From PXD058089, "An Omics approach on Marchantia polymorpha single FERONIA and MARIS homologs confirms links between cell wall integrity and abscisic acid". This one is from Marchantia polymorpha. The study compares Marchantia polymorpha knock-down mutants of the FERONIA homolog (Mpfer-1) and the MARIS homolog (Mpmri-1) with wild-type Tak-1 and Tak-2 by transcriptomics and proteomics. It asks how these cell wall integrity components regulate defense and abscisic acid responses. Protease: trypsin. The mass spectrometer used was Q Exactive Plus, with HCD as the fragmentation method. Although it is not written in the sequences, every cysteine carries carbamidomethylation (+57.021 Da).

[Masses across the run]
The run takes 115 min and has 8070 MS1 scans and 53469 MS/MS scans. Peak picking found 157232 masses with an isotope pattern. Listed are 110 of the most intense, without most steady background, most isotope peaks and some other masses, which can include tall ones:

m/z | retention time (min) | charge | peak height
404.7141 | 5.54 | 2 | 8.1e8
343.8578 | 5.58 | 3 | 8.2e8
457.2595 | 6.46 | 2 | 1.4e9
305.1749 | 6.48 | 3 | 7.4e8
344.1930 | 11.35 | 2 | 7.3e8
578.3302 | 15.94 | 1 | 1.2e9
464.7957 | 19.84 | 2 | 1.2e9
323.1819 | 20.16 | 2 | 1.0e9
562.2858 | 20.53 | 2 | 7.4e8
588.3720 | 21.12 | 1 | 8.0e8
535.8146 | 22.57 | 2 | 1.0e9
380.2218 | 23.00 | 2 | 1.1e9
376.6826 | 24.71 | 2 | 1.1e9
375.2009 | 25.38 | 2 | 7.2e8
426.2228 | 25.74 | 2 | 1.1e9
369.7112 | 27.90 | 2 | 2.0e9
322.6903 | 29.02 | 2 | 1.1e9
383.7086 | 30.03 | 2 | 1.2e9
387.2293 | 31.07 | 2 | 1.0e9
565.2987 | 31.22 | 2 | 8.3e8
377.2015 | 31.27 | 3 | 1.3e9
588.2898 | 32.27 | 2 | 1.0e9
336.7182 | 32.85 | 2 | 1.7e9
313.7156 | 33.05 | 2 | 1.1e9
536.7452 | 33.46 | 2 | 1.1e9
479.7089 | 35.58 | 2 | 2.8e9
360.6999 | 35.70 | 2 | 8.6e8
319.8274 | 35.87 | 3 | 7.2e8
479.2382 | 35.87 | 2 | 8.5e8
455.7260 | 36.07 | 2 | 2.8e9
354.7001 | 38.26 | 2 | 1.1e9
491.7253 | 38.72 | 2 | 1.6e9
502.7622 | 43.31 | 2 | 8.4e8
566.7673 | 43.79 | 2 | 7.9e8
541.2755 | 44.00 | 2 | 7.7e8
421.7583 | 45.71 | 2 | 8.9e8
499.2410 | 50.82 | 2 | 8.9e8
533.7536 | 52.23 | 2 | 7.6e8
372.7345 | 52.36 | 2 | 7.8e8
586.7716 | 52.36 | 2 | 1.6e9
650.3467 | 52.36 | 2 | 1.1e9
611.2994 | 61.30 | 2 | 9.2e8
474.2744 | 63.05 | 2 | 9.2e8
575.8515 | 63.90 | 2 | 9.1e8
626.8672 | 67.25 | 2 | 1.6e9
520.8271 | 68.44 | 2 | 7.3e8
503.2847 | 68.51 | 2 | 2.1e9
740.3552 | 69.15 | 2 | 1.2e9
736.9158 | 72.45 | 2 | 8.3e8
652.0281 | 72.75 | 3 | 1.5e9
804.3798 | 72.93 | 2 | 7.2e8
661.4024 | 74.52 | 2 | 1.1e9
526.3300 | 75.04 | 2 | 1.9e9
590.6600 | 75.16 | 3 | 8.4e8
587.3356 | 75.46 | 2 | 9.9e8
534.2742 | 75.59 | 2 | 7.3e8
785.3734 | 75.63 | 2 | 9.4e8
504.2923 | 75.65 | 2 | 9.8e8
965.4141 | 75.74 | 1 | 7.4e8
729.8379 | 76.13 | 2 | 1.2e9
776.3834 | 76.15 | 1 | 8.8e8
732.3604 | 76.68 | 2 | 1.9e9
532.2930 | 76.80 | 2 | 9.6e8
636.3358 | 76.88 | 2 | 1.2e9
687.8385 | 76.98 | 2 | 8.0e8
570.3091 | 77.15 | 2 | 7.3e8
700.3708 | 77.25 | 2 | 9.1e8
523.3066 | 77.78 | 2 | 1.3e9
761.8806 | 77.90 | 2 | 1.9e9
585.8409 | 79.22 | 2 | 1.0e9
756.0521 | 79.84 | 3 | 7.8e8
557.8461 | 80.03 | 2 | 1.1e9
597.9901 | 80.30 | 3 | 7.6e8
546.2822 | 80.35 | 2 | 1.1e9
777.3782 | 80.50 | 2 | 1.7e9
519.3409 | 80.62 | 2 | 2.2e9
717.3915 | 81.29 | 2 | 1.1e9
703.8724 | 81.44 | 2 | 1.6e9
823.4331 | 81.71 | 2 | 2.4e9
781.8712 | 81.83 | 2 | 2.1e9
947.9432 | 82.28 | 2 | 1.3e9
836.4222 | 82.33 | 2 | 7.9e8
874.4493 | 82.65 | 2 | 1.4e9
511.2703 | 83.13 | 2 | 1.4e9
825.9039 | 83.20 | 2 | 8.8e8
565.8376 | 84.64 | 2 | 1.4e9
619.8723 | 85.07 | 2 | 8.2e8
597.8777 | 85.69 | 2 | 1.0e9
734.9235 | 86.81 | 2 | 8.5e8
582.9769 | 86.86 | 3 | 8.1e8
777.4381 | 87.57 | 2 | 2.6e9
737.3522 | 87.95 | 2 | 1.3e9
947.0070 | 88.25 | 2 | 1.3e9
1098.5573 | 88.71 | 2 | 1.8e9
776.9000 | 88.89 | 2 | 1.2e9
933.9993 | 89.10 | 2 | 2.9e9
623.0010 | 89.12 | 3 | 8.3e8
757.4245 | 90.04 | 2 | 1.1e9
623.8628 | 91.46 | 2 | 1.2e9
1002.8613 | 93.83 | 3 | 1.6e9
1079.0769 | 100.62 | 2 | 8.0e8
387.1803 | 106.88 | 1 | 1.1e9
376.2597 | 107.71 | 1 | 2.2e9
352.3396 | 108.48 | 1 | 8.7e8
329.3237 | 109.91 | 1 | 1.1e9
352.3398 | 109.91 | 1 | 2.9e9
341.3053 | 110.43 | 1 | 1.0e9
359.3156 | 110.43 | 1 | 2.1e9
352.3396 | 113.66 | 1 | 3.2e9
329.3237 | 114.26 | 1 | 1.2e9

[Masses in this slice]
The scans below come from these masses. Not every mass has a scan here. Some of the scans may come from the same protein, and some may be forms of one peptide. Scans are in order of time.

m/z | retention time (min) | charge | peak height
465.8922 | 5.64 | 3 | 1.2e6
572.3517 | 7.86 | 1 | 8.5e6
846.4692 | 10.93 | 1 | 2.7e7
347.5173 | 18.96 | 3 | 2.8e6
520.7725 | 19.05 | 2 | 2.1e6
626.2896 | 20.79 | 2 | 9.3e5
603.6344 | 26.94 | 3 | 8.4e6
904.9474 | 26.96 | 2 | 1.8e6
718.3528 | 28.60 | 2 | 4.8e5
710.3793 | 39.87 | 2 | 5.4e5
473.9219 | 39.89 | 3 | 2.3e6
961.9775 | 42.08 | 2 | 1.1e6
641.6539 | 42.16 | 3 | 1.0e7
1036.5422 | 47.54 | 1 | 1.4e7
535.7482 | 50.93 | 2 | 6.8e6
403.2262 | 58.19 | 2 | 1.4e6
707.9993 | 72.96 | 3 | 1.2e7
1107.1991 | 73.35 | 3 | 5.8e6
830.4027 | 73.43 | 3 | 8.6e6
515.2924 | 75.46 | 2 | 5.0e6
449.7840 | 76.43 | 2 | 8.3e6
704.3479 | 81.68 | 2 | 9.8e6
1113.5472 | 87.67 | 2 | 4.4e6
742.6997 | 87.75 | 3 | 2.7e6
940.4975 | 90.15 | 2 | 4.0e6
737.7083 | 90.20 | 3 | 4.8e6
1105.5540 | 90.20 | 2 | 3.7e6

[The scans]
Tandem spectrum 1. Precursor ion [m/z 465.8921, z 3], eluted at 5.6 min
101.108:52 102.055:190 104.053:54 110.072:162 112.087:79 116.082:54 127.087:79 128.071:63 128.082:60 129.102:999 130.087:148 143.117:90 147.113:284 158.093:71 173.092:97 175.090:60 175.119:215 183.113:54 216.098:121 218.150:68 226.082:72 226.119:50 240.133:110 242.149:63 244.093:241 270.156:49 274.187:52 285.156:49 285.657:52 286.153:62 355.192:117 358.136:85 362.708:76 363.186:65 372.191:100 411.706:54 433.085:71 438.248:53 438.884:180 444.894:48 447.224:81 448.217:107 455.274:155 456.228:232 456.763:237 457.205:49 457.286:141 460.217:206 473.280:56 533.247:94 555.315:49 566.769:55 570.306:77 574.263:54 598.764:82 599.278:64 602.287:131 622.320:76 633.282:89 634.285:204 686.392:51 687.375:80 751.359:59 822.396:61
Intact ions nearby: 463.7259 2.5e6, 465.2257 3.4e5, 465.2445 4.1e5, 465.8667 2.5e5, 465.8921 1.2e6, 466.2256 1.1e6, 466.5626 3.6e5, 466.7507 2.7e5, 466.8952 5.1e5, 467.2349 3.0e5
Assignment: KAMNEAEKEM(ox)AK
Conf.: 0.99
Protein: Uncharacterized protein (AXG93_2269s1110, A0A176VIP7)
Fragment assignments: 147.113 = y(1) | 218.150 = y(2) | 622.320 = y(5) | 751.359 = y(6) | 822.396 = y(7) | 411.706 = y(7)^2 | 533.247 = y(9)^2 | 598.764 = y(10)^2 | 634.285 = y(11)^2 | 574.263 = b(5) | 129.102 = y(1)-18 | 130.087 = y(1)-17 | 566.769 = y(10)-64^2 | 602.287 = y(11)-64^2 | 183.113 = b(2)-17 | 101.108 = a(1) | 460.217 = parent-17^3 | 102.055 = imm(E) | 104.053 = imm(M)

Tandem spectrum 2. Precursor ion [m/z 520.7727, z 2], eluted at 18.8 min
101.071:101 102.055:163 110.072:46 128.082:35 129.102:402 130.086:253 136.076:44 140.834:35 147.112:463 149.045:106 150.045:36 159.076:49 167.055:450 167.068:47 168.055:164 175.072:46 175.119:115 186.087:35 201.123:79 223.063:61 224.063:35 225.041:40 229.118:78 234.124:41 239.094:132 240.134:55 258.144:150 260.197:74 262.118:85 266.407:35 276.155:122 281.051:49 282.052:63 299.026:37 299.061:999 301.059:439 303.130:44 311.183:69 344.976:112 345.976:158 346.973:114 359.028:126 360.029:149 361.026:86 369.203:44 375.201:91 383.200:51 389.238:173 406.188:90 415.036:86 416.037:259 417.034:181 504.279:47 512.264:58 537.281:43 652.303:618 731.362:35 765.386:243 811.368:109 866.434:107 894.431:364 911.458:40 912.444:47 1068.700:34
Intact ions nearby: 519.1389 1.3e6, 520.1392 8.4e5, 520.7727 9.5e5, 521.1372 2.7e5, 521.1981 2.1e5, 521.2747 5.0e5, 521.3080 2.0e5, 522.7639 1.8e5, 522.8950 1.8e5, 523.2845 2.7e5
Assignment: GPRPEDIEK
Conf.: 0.98
Protein: Tyrosine specific protein phosphatases domain-containing protein (Mp_5g24060, A0AAF6BLP5)
Fragment assignments: 147.112 = y(1) | 276.155 = y(2) | 389.238 = y(3) | 311.183 = b(3) | 537.281 = b(5) | 652.303 = b(6) | 765.386 = b(7) | 383.200 = b(7)^2 | 894.431 = b(8) | 129.102 = y(1)-18 | 130.086 = y(1)-17 | 258.144 = y(2)-18 | 866.434 = a(8) | 512.264 = parent-17^2 | 102.055 = imm(E)

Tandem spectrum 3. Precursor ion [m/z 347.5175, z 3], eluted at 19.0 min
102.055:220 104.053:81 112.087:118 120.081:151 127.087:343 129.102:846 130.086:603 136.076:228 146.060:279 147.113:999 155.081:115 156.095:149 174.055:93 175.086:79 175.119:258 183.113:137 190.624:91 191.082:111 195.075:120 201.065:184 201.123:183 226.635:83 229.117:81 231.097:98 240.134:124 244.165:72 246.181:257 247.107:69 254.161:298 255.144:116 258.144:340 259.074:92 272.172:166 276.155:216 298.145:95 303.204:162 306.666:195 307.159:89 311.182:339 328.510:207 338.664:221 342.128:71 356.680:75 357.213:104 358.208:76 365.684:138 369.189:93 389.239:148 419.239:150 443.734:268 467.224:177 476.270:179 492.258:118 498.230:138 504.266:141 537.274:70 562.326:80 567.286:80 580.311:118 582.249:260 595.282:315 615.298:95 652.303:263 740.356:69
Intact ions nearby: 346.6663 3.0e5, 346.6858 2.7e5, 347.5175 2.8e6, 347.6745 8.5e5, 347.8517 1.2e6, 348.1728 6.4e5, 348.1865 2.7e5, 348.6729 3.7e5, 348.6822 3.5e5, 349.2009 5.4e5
Same neutral mass as scan 2, at another charge and at about the same time. The peaks in common include that scan's b(3), b(5), b(6), y(1), y(2) and y(3).
Assignment: GPRPEDIEK
Conf.: 0.99
Protein: Tyrosine specific protein phosphatases domain-containing protein (Mp_5g24060, A0AAF6BLP5)
Fragment assignments: 147.113 = y(1) | 276.155 = y(2) | 389.239 = y(3) | 504.266 = y(4) | 365.684 = y(6)^2 | 443.734 = y(7)^2 | 492.258 = y(8)^2 | 328.510 = y(8)^3 | 155.081 = b(2) | 311.182 = b(3) | 156.095 = b(3)^2 | 537.274 = b(5) | 652.303 = b(6) | 129.102 = y(1)-18 | 130.086 = y(1)-17 | 258.144 = y(2)-18 | 615.298 = y(5)-18 | 356.680 = y(6)-18^2 | 127.087 = a(2) | 342.128 = PED internal | 498.230 = RPED internal | 595.282 = PRPED internal | 102.055 = imm(E) | 112.087 = imm(R-17)

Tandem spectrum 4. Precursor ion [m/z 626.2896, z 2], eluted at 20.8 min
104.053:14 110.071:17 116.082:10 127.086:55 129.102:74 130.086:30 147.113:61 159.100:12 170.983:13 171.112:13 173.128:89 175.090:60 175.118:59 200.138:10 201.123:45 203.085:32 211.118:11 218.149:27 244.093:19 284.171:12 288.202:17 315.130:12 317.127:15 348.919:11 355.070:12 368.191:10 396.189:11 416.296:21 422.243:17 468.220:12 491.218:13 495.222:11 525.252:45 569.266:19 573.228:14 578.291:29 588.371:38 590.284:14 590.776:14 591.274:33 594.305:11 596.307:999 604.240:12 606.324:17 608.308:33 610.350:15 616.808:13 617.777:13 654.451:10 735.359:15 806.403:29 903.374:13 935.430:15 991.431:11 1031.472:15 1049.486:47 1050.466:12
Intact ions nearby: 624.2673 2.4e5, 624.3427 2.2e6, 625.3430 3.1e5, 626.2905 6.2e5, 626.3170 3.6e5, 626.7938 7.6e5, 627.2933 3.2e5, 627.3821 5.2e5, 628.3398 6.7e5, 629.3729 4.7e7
Assignment: AMNEAEKEMAK
Conf.: 0.99
Protein: Uncharacterized protein (AXG93_2269s1110, A0A176VIP7)
Fragment assignments: 147.113 = y(1) | 218.149 = y(2) | 606.324 = y(5) | 735.359 = y(6) | 368.191 = y(6)^2 | 806.403 = y(7) | 468.220 = y(8)^2 | 1049.486 = y(9) | 525.252 = y(9)^2 | 590.776 = y(10)^2 | 203.085 = b(2) | 317.127 = b(3) | 903.374 = b(8) | 129.102 = y(1)-18 | 130.086 = y(1)-17 | 200.138 = y(2)-18 | 201.123 = y(2)-17 | 1031.472 = y(9)-18 | 175.090 = a(2) | 617.777 = parent-17^2 | 315.130 = NEA internal | 104.053 = imm(M)

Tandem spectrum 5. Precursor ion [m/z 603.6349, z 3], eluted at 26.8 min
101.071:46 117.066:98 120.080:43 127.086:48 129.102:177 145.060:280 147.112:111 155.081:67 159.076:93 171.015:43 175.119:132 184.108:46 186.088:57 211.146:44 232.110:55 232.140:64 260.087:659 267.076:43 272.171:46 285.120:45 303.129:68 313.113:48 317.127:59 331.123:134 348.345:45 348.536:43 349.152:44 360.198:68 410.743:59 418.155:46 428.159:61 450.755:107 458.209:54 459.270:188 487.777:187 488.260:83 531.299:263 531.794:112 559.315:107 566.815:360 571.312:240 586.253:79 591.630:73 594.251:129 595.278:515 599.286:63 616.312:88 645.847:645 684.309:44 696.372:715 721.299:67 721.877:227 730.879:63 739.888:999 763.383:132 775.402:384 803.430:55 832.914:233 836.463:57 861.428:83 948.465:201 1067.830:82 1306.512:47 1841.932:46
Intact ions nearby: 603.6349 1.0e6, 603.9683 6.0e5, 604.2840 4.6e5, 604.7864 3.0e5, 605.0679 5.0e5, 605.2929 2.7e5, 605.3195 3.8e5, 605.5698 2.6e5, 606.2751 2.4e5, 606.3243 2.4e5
Assignment: SGDASTSAASGPPPPTRPR
Conf.: 0.99
Protein: HECT-type E3 ubiquitin transferase (AXG93_3911s1340, A0A176W4J0)
Fragment assignments: 175.119 = y(1) | 272.171 = y(2) | 410.743 = y(7)^2 | 459.270 = y(8)^2 | 487.777 = y(9)^2 | 531.299 = y(10)^2 | 566.815 = y(11)^2 | 645.847 = y(13)^2 | 696.372 = y(14)^2 | 739.888 = y(15)^2 | 775.402 = y(16)^2 | 832.914 = y(17)^2 | 861.428 = y(18)^2 | 145.060 = b(2) | 260.087 = b(3) | 331.123 = b(4) | 418.155 = b(5) | 450.755 = y(8)-17^2 | 730.879 = y(15)-18^2 | 313.113 = b(4)-18 | 117.066 = a(2) | 303.129 = a(4) | 127.086 = GP-28 internal | 155.081 = GP internal | 159.076 = AS internal

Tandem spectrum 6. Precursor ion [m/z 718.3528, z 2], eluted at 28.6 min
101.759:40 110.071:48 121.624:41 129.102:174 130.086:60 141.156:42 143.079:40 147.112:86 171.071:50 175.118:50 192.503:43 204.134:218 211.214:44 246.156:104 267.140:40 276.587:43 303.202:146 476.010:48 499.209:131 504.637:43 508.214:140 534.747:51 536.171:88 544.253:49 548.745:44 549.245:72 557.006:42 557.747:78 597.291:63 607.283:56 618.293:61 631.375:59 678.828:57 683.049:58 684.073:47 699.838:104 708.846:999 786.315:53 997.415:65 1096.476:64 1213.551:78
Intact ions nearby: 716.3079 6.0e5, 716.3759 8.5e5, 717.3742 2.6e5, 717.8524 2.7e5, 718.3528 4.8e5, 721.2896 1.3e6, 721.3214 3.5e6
Assignment: not identified

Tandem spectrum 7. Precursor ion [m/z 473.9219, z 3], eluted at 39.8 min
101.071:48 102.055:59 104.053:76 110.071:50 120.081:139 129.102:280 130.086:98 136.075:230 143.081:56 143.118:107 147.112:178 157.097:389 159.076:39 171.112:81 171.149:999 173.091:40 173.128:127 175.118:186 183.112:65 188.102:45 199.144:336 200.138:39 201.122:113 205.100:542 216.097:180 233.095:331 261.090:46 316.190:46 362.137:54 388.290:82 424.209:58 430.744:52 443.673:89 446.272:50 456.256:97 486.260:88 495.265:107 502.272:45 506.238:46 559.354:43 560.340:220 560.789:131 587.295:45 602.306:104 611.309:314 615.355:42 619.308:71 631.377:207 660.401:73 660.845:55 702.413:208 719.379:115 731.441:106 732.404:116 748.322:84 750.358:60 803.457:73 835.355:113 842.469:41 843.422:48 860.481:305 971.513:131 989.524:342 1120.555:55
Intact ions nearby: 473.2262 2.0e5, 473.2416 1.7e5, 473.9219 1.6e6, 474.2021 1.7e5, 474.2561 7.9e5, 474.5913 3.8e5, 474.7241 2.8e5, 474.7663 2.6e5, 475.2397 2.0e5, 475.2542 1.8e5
Assignment: VVTMEGTAAGDKLK
Conf.: 0.99
Protein: Uncharacterized protein (AXG93_48s1270, A0A176VVF1)
Fragment assignments: 147.112 = y(1) | 388.290 = y(3) | 560.340 = y(5) | 631.377 = y(6) | 316.190 = y(6)^2 | 702.413 = y(7) | 803.457 = y(8) | 860.481 = y(9) | 430.744 = y(9)^2 | 989.524 = y(10) | 495.265 = y(10)^2 | 1120.555 = y(11) | 560.789 = y(11)^2 | 611.309 = y(12)^2 | 660.845 = y(13)^2 | 199.144 = b(2) | 129.102 = y(1)-18 | 130.086 = y(1)-17 | 842.469 = y(9)-18 | 971.513 = y(10)-18 | 486.260 = y(10)-18^2 | 602.306 = y(12)-18^2 | 171.149 = a(2) | 143.081 = AA internal | 159.076 = GT internal | 173.091 = TA internal | 173.128 = VT-28 internal | 183.112 = VT-18 internal | 201.122 = VT internal | 205.100 = TM-28 internal | 233.095 = TM internal | 261.090 = ME internal | 362.137 = TME internal | 102.055 = imm(E) | 104.053 = imm(M)

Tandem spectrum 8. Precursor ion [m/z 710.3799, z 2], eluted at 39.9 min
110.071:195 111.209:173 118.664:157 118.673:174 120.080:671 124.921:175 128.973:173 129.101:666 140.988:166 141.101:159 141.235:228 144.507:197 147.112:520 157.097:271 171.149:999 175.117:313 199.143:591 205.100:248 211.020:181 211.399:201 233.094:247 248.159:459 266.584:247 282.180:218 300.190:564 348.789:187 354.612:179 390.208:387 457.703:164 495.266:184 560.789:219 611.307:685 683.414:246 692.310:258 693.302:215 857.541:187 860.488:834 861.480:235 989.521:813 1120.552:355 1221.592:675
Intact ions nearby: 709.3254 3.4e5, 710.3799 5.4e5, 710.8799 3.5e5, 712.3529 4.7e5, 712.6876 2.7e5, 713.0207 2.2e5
Same neutral mass as scan 7, in a different charge state and at about the same time. The peaks in common include that scan's b(2), y(1), y(9), y(10), y(10)^2, y(11), y(11)^2 and y(12)^2.
Assignment: VVTMEGTAAGDKLK
Conf.: 0.90
Protein: Uncharacterized protein (AXG93_48s1270, A0A176VVF1)
Fragment assignments: 147.112 = y(1) | 860.488 = y(9) | 989.521 = y(10) | 495.266 = y(10)^2 | 1120.552 = y(11) | 560.789 = y(11)^2 | 1221.592 = y(12) | 611.307 = y(12)^2 | 199.143 = b(2) | 300.190 = b(3) | 129.101 = y(1)-18 | 282.180 = b(3)-18 | 171.149 = a(2) | 205.100 = TM-28 internal | 233.094 = TM internal

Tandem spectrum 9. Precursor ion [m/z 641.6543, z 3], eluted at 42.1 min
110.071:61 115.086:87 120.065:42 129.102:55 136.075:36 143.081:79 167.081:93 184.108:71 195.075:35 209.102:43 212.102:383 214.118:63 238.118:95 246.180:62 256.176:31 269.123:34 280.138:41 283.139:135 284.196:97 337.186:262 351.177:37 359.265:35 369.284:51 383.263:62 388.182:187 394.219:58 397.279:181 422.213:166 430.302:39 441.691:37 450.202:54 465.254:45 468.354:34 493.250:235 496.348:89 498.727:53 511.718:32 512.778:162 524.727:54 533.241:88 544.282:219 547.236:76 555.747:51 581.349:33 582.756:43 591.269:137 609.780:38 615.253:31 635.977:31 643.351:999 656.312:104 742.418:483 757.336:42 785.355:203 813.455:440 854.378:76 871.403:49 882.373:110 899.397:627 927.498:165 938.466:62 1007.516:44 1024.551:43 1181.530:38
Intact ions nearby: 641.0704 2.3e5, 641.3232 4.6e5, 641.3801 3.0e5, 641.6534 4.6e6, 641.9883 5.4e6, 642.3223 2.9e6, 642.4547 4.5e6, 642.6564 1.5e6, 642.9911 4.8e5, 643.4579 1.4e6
Assignment: AAAAHAYENPNAVVRPGGGT
Conf.: 0.99
Protein: Uncharacterized protein (AXG93_2269s1110, A0A176VIP7)
Fragment assignments: 120.065 = y(1) | 388.182 = y(5) | 544.282 = y(6) | 643.351 = y(7) | 742.418 = y(8) | 813.455 = y(9) | 927.498 = y(10) | 1024.551 = y(11) | 512.778 = y(11)^2 | 143.081 = b(2) | 214.118 = b(3) | 422.213 = b(5) | 493.250 = b(6) | 656.312 = b(7) | 785.355 = b(8) | 899.397 = b(9) | 450.202 = b(9)^2 | 498.727 = b(10)^2 | 555.747 = b(11)^2 | 1181.530 = b(12) | 591.269 = b(12)^2 | 1007.516 = y(11)-17 | 882.373 = b(9)-17 | 441.691 = b(9)-17^2 | 547.236 = b(11)-17^2 | 582.756 = b(12)-17^2 | 115.086 = a(2) | 394.219 = a(5) | 465.254 = a(6) | 871.403 = a(9) | 635.977 = parent-17^3 | 184.108 = NP-28 internal | 209.102 = AH internal | 212.102 = NP internal | 256.176 = VR internal | 269.123 = PGGG internal | 280.138 = AAH internal | 283.139 = PNA internal | 351.177 = AAAH internal | 110.071 = imm(H) | 136.075 = imm(Y)

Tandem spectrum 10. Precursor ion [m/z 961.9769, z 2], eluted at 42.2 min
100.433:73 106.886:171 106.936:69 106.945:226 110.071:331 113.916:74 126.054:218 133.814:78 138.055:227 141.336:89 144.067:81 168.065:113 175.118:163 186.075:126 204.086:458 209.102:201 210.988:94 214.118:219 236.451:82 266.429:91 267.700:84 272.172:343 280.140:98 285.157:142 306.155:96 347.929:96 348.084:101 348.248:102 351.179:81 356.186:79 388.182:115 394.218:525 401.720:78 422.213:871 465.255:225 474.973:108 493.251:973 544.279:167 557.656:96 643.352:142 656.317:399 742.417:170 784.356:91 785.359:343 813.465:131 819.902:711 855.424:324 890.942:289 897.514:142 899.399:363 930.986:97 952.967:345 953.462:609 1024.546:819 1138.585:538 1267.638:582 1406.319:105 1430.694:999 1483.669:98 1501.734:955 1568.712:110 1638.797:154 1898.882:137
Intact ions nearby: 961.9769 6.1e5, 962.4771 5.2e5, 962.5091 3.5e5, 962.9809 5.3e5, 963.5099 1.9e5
The same neutral mass as scan 9, at another charge and at about the same time. The peaks in common include scan 9's b(8), b(9), y(5), y(6), y(7), y(8), y(9) and y(11).
Assignment: AAAAHAYENPNAVVRPGGGT
Conf.: 0.99
Protein: Uncharacterized protein (AXG93_2269s1110, A0A176VIP7)
Fragment assignments: 388.182 = y(5) | 544.279 = y(6) | 643.352 = y(7) | 742.417 = y(8) | 813.465 = y(9) | 1024.546 = y(11) | 1138.585 = y(12) | 1267.638 = y(13) | 1430.694 = y(14) | 1501.734 = y(15) | 1638.797 = y(16) | 819.902 = y(16)^2 | 855.424 = y(17)^2 | 890.942 = y(18)^2 | 214.118 = b(3) | 285.157 = b(4) | 422.213 = b(5) | 493.251 = b(6) | 656.317 = b(7) | 785.359 = b(8) | 899.399 = b(9) | 394.218 = a(5) | 465.255 = a(6) | 952.967 = parent-18^2 | 953.462 = parent-17^2 | 209.102 = AH internal | 280.140 = AAH internal | 351.179 = AAAH internal | 110.071 = imm(H)

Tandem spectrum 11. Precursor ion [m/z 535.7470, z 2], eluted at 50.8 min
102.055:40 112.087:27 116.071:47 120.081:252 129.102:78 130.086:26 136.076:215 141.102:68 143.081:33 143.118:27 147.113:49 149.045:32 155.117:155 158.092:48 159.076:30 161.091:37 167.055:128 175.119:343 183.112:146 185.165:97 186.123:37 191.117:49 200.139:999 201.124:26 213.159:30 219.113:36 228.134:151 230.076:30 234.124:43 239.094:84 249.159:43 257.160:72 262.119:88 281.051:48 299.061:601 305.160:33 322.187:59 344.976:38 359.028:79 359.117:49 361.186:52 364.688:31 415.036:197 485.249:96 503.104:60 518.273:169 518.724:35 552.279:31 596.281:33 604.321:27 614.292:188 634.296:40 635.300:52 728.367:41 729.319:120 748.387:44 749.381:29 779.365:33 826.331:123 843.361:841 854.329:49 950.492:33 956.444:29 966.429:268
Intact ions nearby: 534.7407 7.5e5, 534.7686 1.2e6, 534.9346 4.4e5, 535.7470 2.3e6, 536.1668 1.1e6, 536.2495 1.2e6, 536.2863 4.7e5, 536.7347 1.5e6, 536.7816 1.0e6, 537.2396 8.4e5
Assignment: NINDEYFR
Conf.: 0.99
Protein: Uncharacterized protein (AXG93_2139s1290, A0A176WMV1)
Fragment assignments: 175.119 = y(1) | 322.187 = y(2) | 485.249 = y(3) | 614.292 = y(4) | 729.319 = y(5) | 843.361 = y(6) | 956.444 = y(7) | 228.134 = b(2) | 158.092 = y(1)-17 | 305.160 = y(2)-17 | 596.281 = y(4)-18 | 826.331 = y(6)-17 | 200.139 = a(2) | 230.076 = ND internal | 359.117 = NDE internal | 102.055 = imm(E) | 112.087 = imm(R-17) | 120.081 = imm(F) | 136.076 = imm(Y)

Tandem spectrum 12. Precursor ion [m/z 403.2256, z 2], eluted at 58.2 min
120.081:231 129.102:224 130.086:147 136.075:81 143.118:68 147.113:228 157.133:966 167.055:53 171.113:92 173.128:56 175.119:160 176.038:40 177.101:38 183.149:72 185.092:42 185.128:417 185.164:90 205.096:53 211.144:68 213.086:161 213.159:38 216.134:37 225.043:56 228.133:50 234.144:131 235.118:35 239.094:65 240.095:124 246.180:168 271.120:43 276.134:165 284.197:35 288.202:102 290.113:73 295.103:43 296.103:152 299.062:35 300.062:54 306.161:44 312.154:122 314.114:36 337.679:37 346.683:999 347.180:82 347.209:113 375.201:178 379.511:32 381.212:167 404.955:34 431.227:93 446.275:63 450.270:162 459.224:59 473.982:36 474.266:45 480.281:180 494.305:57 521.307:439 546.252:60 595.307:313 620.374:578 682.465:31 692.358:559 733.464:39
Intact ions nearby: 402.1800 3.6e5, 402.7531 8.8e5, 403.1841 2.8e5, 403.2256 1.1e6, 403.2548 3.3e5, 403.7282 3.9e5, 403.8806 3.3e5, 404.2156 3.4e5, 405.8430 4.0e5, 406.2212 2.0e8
Assignment: LPDVFSK
Conf.: 0.98
Protein: HECT-type E3 ubiquitin transferase (AXG93_3911s1340, A0A176W4J0)
Fragment assignments: 147.113 = y(1) | 234.144 = y(2) | 381.212 = y(3) | 480.281 = y(4) | 595.307 = y(5) | 692.358 = y(6) | 346.683 = y(6)^2 | 211.144 = b(2) | 129.102 = y(1)-18 | 130.086 = y(1)-17 | 216.134 = y(2)-18 | 337.679 = y(6)-18^2 | 183.149 = a(2) | 312.154 = PDV internal | 459.224 = PDVF internal | 546.252 = PDVFS internal | 120.081 = imm(F)
Probable co-eluting peptide: ALVAGFVK [z=2] - 185.128 = b(2) | 246.180 = y(2) | 284.197 = b(3) | 450.270 = y(4) | 521.307 = y(5) | 620.374 = y(6)

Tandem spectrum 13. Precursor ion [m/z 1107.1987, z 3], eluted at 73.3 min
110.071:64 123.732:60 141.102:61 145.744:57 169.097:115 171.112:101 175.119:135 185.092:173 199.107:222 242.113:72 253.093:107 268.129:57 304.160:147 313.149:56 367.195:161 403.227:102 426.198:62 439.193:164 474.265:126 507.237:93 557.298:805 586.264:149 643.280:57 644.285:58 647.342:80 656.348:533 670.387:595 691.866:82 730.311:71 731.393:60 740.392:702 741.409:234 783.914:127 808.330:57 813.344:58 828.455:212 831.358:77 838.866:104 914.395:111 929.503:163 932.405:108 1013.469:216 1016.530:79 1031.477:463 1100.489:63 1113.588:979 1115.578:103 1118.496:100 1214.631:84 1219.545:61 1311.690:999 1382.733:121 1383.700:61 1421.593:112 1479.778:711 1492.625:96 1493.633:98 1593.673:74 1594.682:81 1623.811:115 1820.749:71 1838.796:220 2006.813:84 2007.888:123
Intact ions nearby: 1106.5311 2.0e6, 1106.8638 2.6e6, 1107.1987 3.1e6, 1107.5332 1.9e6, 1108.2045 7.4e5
Assignment: HDSVFGSTTVSTSDATTGSPAPTPSTSAPVAVER at M+2
Conf.: 0.99
Protein: HECT-type E3 ubiquitin transferase (AXG93_3911s1340, A0A176W4J0)
Fragment assignments: 175.119 = y(1) | 304.160 = y(2) | 403.227 = y(3) | 474.265 = y(4) | 670.387 = y(6) | 828.455 = y(8) | 929.503 = y(9) | 1016.530 = y(10) | 1113.588 = y(11) | 557.298 = y(11)^2 | 1214.631 = y(12) | 1311.690 = y(13) | 656.348 = y(13)^2 | 1382.733 = y(14) | 691.866 = y(14)^2 | 1479.778 = y(15) | 740.392 = y(15)^2 | 783.914 = y(16)^2 | 1623.811 = y(17) | 253.093 = b(2) | 439.193 = b(4) | 586.264 = b(5) | 643.280 = b(6) | 730.311 = b(7) | 831.358 = b(8) | 932.405 = b(9) | 1031.477 = b(10) | 1118.496 = b(11) | 1219.545 = b(12) | 1838.796 = b(19) | 647.342 = y(13)-18^2 | 731.393 = y(15)-18^2 | 813.344 = b(8)-18 | 914.395 = b(9)-18 | 1013.469 = b(10)-18 | 507.237 = b(10)-18^2 | 1100.489 = b(11)-18 | 838.866 = b(17)-18^2 | 141.102 = PA-28 internal | 169.097 = PA internal | 171.112 = VA internal | 185.092 = SP internal | 199.107 = PT internal | 242.113 = GSP internal | 313.149 = GSPA internal | 367.195 = PAPT internal | 110.071 = imm(H) | 644.285 = b(6) isotope

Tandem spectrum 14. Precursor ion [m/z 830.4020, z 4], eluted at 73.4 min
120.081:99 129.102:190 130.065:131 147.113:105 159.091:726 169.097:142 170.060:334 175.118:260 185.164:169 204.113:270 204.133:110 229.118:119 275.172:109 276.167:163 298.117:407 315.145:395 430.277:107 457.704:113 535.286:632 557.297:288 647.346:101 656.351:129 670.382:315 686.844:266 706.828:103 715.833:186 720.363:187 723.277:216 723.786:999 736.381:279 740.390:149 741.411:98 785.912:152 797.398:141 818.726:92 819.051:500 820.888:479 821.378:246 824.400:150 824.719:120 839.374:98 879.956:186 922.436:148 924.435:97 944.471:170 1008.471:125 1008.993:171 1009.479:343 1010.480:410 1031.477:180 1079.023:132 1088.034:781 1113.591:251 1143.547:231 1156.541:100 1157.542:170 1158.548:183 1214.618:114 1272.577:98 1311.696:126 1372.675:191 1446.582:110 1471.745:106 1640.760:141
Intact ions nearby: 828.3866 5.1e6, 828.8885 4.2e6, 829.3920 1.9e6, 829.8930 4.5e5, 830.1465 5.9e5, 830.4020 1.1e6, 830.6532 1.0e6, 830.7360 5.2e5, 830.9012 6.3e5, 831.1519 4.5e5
Assignment: HDSVFGSTTVSTSDATTGSPAPTPSTSAPVAVER at M+1
Conf.: 0.60
Protein: HECT-type E3 ubiquitin transferase (AXG93_3911s1340, A0A176W4J0), if the peptide is right
Fragment assignments: 175.118 = y(1) | 670.382 = y(6) | 741.411 = y(7) | 1113.591 = y(11) | 557.297 = y(11)^2 | 1214.618 = y(12) | 1311.696 = y(13) | 656.351 = y(13)^2 | 740.390 = y(15)^2 | 1031.477 = b(10) | 647.346 = y(13)-18^2 | 457.704 = b(9)-18^2 | 120.081 = imm(F)

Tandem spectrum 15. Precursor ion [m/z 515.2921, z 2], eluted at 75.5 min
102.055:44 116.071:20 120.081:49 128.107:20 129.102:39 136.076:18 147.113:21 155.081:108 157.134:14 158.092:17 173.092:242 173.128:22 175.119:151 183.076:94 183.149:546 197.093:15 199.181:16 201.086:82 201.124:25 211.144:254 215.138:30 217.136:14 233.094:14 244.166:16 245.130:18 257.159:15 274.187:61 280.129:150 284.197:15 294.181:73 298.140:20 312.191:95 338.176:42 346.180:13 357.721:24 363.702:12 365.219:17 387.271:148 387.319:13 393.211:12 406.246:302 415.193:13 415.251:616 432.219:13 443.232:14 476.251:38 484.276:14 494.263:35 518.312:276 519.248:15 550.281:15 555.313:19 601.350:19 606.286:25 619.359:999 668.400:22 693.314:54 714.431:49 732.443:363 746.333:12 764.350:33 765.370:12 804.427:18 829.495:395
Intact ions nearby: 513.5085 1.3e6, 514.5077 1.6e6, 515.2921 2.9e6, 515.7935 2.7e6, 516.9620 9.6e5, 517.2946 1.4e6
Assignment: EAPLTMLVR
Conf.: 0.99
Protein: HECT-type E3 ubiquitin transferase (AXG93_3911s1340, A0A176W4J0)
Fragment assignments: 175.119 = y(1) | 274.187 = y(2) | 387.271 = y(3) | 518.312 = y(4) | 619.359 = y(5) | 732.443 = y(6) | 829.495 = y(7) | 415.251 = y(7)^2 | 201.086 = b(2) | 298.140 = b(3) | 158.092 = y(1)-17 | 257.159 = y(2)-17 | 601.350 = y(5)-18 | 714.431 = y(6)-18 | 357.721 = y(6)-18^2 | 406.246 = y(7)-18^2 | 183.076 = b(2)-18 | 280.129 = b(3)-18 | 393.211 = b(4)-18 | 494.263 = b(5)-18 | 102.055 = a(1) | 173.092 = a(2) | 183.149 = PL-28 internal | 211.144 = PL internal | 215.138 = LT internal | 217.136 = ML-28 internal | 233.094 = TM internal | 245.130 = ML internal | 294.181 = PLT-18 internal | 312.191 = PLT internal | 346.180 = LTM internal | 443.232 = PLTM internal

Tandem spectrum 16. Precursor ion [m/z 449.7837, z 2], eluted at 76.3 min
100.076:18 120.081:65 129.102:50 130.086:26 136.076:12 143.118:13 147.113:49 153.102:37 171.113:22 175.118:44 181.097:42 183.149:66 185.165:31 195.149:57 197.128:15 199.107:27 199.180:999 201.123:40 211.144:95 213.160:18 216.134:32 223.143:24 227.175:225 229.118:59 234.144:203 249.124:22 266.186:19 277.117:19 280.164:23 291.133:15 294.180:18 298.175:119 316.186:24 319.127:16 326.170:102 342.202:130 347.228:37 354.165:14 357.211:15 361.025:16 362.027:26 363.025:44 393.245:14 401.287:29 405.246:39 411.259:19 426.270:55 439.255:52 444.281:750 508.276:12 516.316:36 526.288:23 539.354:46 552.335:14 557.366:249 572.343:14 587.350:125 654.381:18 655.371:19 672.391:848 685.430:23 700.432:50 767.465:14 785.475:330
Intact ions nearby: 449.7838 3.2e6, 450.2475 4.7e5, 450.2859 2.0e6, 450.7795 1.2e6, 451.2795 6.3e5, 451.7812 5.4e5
Assignment: LLDLPLSK
Conf.: 0.99
Protein: HECT-type E3 ubiquitin transferase (AXG93_3911s1340, A0A176W4J0)
Fragment assignments: 147.113 = y(1) | 234.144 = y(2) | 347.228 = y(3) | 444.281 = y(4) | 557.366 = y(5) | 672.391 = y(6) | 785.475 = y(7) | 393.245 = y(7)^2 | 227.175 = b(2) | 342.202 = b(3) | 552.335 = b(5) | 129.102 = y(1)-18 | 130.086 = y(1)-17 | 216.134 = y(2)-18 | 426.270 = y(4)-18 | 539.354 = y(5)-18 | 654.381 = y(6)-18 | 655.371 = y(6)-17 | 767.465 = y(7)-18 | 199.180 = a(2) | 183.149 = LP-28 internal | 201.123 = LS internal | 211.144 = LP internal | 229.118 = LD internal | 280.164 = PLS-18 internal | 298.175 = PLS internal | 326.170 = DLP internal | 411.259 = LPLS internal | 439.255 = LDLP internal

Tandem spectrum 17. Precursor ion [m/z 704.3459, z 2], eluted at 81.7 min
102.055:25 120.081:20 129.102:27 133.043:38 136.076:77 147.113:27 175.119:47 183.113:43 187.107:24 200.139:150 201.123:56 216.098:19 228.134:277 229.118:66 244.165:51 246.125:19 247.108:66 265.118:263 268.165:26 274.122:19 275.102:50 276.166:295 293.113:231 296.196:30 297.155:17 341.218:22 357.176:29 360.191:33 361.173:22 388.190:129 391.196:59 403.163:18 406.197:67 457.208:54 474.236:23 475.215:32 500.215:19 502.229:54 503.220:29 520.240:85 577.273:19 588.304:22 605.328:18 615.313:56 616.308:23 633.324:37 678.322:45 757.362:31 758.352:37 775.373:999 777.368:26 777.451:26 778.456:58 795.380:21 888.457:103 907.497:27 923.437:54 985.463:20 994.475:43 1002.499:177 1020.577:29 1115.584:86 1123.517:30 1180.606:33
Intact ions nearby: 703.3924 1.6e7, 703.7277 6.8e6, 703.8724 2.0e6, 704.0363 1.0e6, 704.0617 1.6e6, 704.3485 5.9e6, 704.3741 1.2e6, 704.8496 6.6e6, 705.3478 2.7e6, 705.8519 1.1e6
Assignment: EYLNIPTWDTR
Conf.: 0.99
Protein: Tyrosine specific protein phosphatases domain-containing protein (Mp_5g24060, A0AAF6BLP5)
Fragment assignments: 175.119 = y(1) | 276.166 = y(2) | 391.196 = y(3) | 577.273 = y(4) | 678.322 = y(5) | 775.373 = y(6) | 388.190 = y(6)^2 | 888.457 = y(7) | 1002.499 = y(8) | 1115.584 = y(9) | 293.113 = b(2) | 406.197 = b(3) | 520.240 = b(4) | 633.324 = b(5) | 757.362 = y(6)-18 | 758.352 = y(6)-17 | 275.102 = b(2)-18 | 502.229 = b(4)-18 | 615.313 = b(5)-18 | 102.055 = a(1) | 265.118 = a(2) | 605.328 = a(5) | 200.139 = LN-28 internal | 228.134 = LN internal | 341.218 = LNI internal | 403.163 = TWD internal | 500.215 = PTWD internal | 136.076 = imm(Y)

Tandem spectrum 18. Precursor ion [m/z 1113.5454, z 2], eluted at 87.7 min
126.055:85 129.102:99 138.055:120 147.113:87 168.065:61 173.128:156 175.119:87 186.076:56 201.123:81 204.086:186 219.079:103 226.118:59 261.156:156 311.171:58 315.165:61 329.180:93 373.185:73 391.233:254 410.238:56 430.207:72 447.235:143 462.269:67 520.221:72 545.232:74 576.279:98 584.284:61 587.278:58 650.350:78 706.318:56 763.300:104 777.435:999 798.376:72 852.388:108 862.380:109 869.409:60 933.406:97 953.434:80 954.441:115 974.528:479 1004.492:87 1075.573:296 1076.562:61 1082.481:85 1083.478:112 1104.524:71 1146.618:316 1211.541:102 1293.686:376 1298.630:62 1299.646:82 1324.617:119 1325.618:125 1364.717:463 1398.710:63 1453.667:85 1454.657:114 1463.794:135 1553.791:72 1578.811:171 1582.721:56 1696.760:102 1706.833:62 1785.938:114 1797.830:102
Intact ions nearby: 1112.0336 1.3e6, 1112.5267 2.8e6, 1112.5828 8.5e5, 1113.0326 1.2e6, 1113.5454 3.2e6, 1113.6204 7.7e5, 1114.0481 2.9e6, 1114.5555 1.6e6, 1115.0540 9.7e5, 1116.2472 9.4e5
Assignment: M(ox)AGPFQDVAFATPVGATSAPFK
Conf.: 0.99
Protein: Peptidyl-prolyl cis-trans isomerase (AXG93_1502s1110, A0A176WEJ2)
Fragment assignments: 147.113 = y(1) | 391.233 = y(3) | 462.269 = y(4) | 650.350 = y(6) | 974.528 = y(10) | 1075.573 = y(11) | 1146.618 = y(12) | 1293.686 = y(13) | 1364.717 = y(14) | 1463.794 = y(15) | 1578.811 = y(16) | 219.079 = b(2) | 520.221 = b(5) | 763.300 = b(7) | 862.380 = b(8) | 933.406 = b(9) | 129.102 = y(1)-18 | 584.284 = b(6)-64 | 798.376 = b(8)-64 | 869.409 = b(9)-64 | 226.118 = AGP internal | 329.180 = VGAT internal | 373.185 = PFQ internal | 430.207 = GPFQ internal | 587.278 = PFQDV internal

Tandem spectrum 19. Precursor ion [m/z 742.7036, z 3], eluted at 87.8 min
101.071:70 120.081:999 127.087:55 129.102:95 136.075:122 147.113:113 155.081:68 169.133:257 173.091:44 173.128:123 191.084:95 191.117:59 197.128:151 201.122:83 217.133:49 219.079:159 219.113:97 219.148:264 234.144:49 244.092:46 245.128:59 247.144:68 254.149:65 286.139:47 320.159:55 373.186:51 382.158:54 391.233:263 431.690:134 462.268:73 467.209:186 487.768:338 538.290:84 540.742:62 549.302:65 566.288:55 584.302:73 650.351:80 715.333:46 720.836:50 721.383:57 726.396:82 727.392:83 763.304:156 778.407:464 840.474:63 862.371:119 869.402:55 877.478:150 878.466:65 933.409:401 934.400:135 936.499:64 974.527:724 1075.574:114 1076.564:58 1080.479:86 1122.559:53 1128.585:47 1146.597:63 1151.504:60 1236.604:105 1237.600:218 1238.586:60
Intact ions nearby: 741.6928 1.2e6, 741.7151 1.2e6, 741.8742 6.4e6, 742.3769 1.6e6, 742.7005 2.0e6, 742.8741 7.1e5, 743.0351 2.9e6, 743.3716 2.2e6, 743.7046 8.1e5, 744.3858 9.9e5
Same neutral mass as scan 18, in a different charge state and at about the same time. Shared peaks include scan 18's b(9), y(1), y(3), y(4), y(6), y(10), y(11) and y(12).
Assignment: M(ox)AGPFQDVAFATPVGATSAPFK
Conf.: 0.99
Protein: Peptidyl-prolyl cis-trans isomerase (AXG93_1502s1110, A0A176WEJ2)
Fragment assignments: 147.113 = y(1) | 391.233 = y(3) | 462.268 = y(4) | 549.302 = y(5) | 650.351 = y(6) | 721.383 = y(7) | 778.407 = y(8) | 877.478 = y(9) | 974.527 = y(10) | 487.768 = y(10)^2 | 1075.574 = y(11) | 538.290 = y(11)^2 | 1146.597 = y(12) | 219.079 = b(2) | 763.304 = b(7) | 862.371 = b(8) | 933.409 = b(9) | 1080.479 = b(10) | 1151.504 = b(11) | 129.102 = y(1)-18 | 155.081 = b(2)-64 | 191.084 = a(2) | 169.133 = PV-28 internal | 173.091 = AT internal | 191.117 = AF-28 internal | 197.128 = PV internal | 217.133 = PF-28 internal | 219.113 = AF internal | 244.092 = QD internal | 245.128 = PF internal | 254.149 = PVG internal | 286.139 = DVA internal | 320.159 = FAT internal | 373.186 = PFQ internal | 101.071 = imm(Q) | 120.081 = imm(F)

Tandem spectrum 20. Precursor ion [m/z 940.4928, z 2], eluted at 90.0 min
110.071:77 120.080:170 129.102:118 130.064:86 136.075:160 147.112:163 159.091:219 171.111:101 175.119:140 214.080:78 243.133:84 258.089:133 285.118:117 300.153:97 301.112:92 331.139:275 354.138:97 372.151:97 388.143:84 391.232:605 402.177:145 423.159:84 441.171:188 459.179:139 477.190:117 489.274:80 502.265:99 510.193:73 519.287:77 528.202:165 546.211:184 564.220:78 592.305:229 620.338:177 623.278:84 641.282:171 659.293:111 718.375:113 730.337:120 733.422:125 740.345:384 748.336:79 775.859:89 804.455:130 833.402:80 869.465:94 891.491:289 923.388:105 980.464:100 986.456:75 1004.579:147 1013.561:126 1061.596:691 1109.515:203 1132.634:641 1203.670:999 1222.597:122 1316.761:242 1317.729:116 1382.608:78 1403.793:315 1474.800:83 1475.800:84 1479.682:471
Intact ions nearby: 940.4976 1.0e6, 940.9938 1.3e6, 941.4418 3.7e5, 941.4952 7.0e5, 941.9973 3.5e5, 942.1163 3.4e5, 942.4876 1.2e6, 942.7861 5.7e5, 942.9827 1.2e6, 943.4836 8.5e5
Assignment: SSSGSASIAAGLSALTQPFK
Conf.: 0.99
Protein: HECT-type E3 ubiquitin transferase (AXG93_3911s1340, A0A176W4J0)
Fragment assignments: 147.112 = y(1) | 391.232 = y(3) | 519.287 = y(4) | 620.338 = y(5) | 733.422 = y(6) | 804.455 = y(7) | 891.491 = y(8) | 1004.579 = y(9) | 1061.596 = y(10) | 1132.634 = y(11) | 1203.670 = y(12) | 1316.761 = y(13) | 1403.793 = y(14) | 1474.800 = y(15) | 477.190 = b(6) | 564.220 = b(7) | 748.336 = b(9) | 129.102 = y(1)-18 | 502.265 = y(4)-17 | 301.112 = b(4)-18 | 388.143 = b(5)-18 | 459.179 = b(6)-18 | 546.211 = b(7)-18 | 659.293 = b(8)-18 | 730.337 = b(9)-18 | 171.111 = GL internal | 120.080 = imm(F) | 1475.800 = y(15) isotope

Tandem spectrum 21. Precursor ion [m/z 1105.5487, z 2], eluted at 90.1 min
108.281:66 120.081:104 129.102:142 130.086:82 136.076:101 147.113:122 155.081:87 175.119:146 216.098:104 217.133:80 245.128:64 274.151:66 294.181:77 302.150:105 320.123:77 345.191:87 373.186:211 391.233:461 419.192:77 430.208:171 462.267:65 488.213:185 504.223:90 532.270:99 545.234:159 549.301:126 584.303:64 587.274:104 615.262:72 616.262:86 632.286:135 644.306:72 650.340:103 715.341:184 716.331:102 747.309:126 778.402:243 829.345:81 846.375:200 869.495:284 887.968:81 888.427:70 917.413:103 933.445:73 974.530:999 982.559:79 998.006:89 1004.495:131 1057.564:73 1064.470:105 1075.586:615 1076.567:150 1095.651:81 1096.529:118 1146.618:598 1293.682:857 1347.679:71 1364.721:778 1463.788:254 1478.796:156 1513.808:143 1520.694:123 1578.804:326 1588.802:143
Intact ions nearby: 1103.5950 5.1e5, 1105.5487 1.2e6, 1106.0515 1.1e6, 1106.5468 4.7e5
Against scan 18, the neutral mass is about 15.99 Da lighter. Shared peaks include that scan's y(6), y(10), y(11), y(12), y(13), y(14), y(15) and y(16). Moved by the same mass: scan 18's b(5) to 504.223, b(7) to 747.309, b(8) to 846.375, b(9) to 917.413.
Assignment: MAGPFQDVAFATPVGATSAPFK
Conf.: 0.99
Protein: Peptidyl-prolyl cis-trans isomerase (AXG93_1502s1110, A0A176WEJ2)
Fragment assignments: 147.113 = y(1) | 294.181 = y(2) | 391.233 = y(3) | 462.267 = y(4) | 549.301 = y(5) | 650.340 = y(6) | 778.402 = y(8) | 974.530 = y(10) | 1075.586 = y(11) | 1146.618 = y(12) | 1293.682 = y(13) | 1364.721 = y(14) | 1463.788 = y(15) | 1578.804 = y(16) | 1004.495 = y(20)^2 | 504.223 = b(5) | 632.286 = b(6) | 747.309 = b(7) | 846.375 = b(8) | 917.413 = b(9) | 1064.470 = b(10) | 129.102 = y(1)-18 | 130.086 = y(1)-17 | 532.270 = y(5)-17 | 1057.564 = y(11)-18 | 1347.679 = y(14)-17 | 615.262 = b(6)-17 | 829.345 = b(8)-17 | 1096.529 = parent-18^2 | 155.081 = GP internal | 217.133 = PF-28 internal | 245.128 = PF internal | 302.150 = GPF internal | 373.186 = PFQ internal | 430.208 = GPFQ internal | 488.213 = PFQD internal | 120.081 = imm(F)

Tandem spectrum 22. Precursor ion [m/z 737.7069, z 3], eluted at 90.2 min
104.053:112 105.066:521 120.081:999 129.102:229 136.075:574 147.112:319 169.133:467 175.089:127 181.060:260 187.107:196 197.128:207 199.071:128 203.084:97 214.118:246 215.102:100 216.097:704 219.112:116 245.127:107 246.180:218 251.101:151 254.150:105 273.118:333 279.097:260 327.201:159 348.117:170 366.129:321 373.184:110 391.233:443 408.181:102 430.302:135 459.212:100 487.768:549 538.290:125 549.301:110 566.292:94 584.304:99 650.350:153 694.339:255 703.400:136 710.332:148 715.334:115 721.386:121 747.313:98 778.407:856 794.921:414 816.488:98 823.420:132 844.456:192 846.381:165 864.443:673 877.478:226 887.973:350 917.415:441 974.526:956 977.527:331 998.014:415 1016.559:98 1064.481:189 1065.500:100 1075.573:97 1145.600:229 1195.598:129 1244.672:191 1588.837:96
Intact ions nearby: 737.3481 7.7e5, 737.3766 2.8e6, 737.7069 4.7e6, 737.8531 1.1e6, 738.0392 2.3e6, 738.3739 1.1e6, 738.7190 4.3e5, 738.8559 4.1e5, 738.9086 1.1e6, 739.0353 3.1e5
Assignment: MAGPFQDVAFATPVGATSAPFK at M+1
Conf.: 0.99
Protein: Peptidyl-prolyl cis-trans isomerase (AXG93_1502s1110, A0A176WEJ2)
Fragment assignments: 147.112 = y(1) | 391.233 = y(3) | 549.301 = y(5) | 650.350 = y(6) | 721.386 = y(7) | 778.407 = y(8) | 877.478 = y(9) | 974.526 = y(10) | 487.768 = y(10)^2 | 1075.573 = y(11) | 538.290 = y(11)^2 | 203.084 = b(2) | 747.313 = b(7) | 846.381 = b(8) | 917.415 = b(9) | 1064.481 = b(10) | 129.102 = y(1)-18 | 175.089 = a(2) | 254.150 = PVG internal | 373.184 = PFQ internal | 104.053 = imm(M) | 120.081 = imm(F)

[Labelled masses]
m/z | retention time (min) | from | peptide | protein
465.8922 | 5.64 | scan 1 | KAMNEAEKEM(ox)AK | Uncharacterized protein (A0A176VIP7)
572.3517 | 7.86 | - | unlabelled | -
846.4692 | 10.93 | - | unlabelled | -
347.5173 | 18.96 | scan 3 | GPRPEDIEK | Tyrosine specific protein phosphatases domain-containing protein (A0AAF6BLP5)
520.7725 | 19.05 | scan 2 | GPRPEDIEK | Tyrosine specific protein phosphatases domain-containing protein (A0AAF6BLP5)
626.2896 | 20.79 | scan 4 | AMNEAEKEMAK | Uncharacterized protein (A0A176VIP7)
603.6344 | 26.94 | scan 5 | SGDASTSAASGPPPPTRPR | HECT-type E3 ubiquitin transferase (A0A176W4J0)
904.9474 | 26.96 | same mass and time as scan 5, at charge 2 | SGDASTSAASGPPPPTRPR | HECT-type E3 ubiquitin transferase (A0A176W4J0)
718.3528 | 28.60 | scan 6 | unlabelled | -
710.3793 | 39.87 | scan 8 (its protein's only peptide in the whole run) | VVTMEGTAAGDKLK | Uncharacterized protein (A0A176VVF1) (rests on one peptide)
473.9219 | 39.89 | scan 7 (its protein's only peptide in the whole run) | VVTMEGTAAGDKLK | Uncharacterized protein (A0A176VVF1) (rests on one peptide)
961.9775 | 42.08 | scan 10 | AAAAHAYENPNAVVRPGGGT | Uncharacterized protein (A0A176VIP7)
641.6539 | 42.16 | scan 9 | AAAAHAYENPNAVVRPGGGT | Uncharacterized protein (A0A176VIP7)
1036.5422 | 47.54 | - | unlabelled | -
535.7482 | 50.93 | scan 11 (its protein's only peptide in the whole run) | NINDEYFR | Uncharacterized protein (A0A176WMV1) (rests on one peptide)
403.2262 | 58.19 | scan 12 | LPDVFSK | HECT-type E3 ubiquitin transferase (A0A176W4J0)
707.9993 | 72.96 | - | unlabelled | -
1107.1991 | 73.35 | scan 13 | HDSVFGSTTVSTSDATTGSPAPTPSTSAPVAVER at M+2 | HECT-type E3 ubiquitin transferase (A0A176W4J0)
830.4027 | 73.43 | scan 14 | HDSVFGSTTVSTSDATTGSPAPTPSTSAPVAVER at M+1 (uncertain) | HECT-type E3 ubiquitin transferase (A0A176W4J0), if the peptide is right
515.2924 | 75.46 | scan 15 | EAPLTMLVR | HECT-type E3 ubiquitin transferase (A0A176W4J0)
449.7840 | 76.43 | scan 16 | LLDLPLSK | HECT-type E3 ubiquitin transferase (A0A176W4J0)
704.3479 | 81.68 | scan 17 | EYLNIPTWDTR | Tyrosine specific protein phosphatases domain-containing protein (A0AAF6BLP5)
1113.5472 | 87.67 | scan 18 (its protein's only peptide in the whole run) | M(ox)AGPFQDVAFATPVGATSAPFK | Peptidyl-prolyl cis-trans isomerase (A0A176WEJ2) (rests on one peptide)
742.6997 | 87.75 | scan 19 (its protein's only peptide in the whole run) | M(ox)AGPFQDVAFATPVGATSAPFK | Peptidyl-prolyl cis-trans isomerase (A0A176WEJ2) (rests on one peptide)
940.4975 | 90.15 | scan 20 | SSSGSASIAAGLSALTQPFK | HECT-type E3 ubiquitin transferase (A0A176W4J0)
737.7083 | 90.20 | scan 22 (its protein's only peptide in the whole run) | MAGPFQDVAFATPVGATSAPFK at M+1 | Peptidyl-prolyl cis-trans isomerase (A0A176WEJ2) (rests on one peptide)
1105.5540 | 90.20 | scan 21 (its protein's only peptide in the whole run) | MAGPFQDVAFATPVGATSAPFK | Peptidyl-prolyl cis-trans isomerase (A0A176WEJ2) (rests on one peptide)

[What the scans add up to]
- Scans 1, 4, 9 and 10: 3 peptides of Uncharacterized protein (AXG93_2269s1110, A0A176VIP7). These scans cover residues 70-81 and 89-108 of its 108 residues.
- Scans 2, 3 and 17: 2 peptides of Tyrosine specific protein phosphatases domain-containing protein (Mp_5g24060, A0AAF6BLP5). These scans cover residues 139-158 of its 266 residues.
- Scans 5, 12, 13, 15, 16 and 20: 6 peptides of HECT-type E3 ubiquitin transferase (AXG93_3911s1340, A0A176W4J0). These scans cover residues 648-654, 687-705, 904-912, 934-953, 995-1028 and 1687-1694 of its 1980 residues. Scan 14 may belong here too.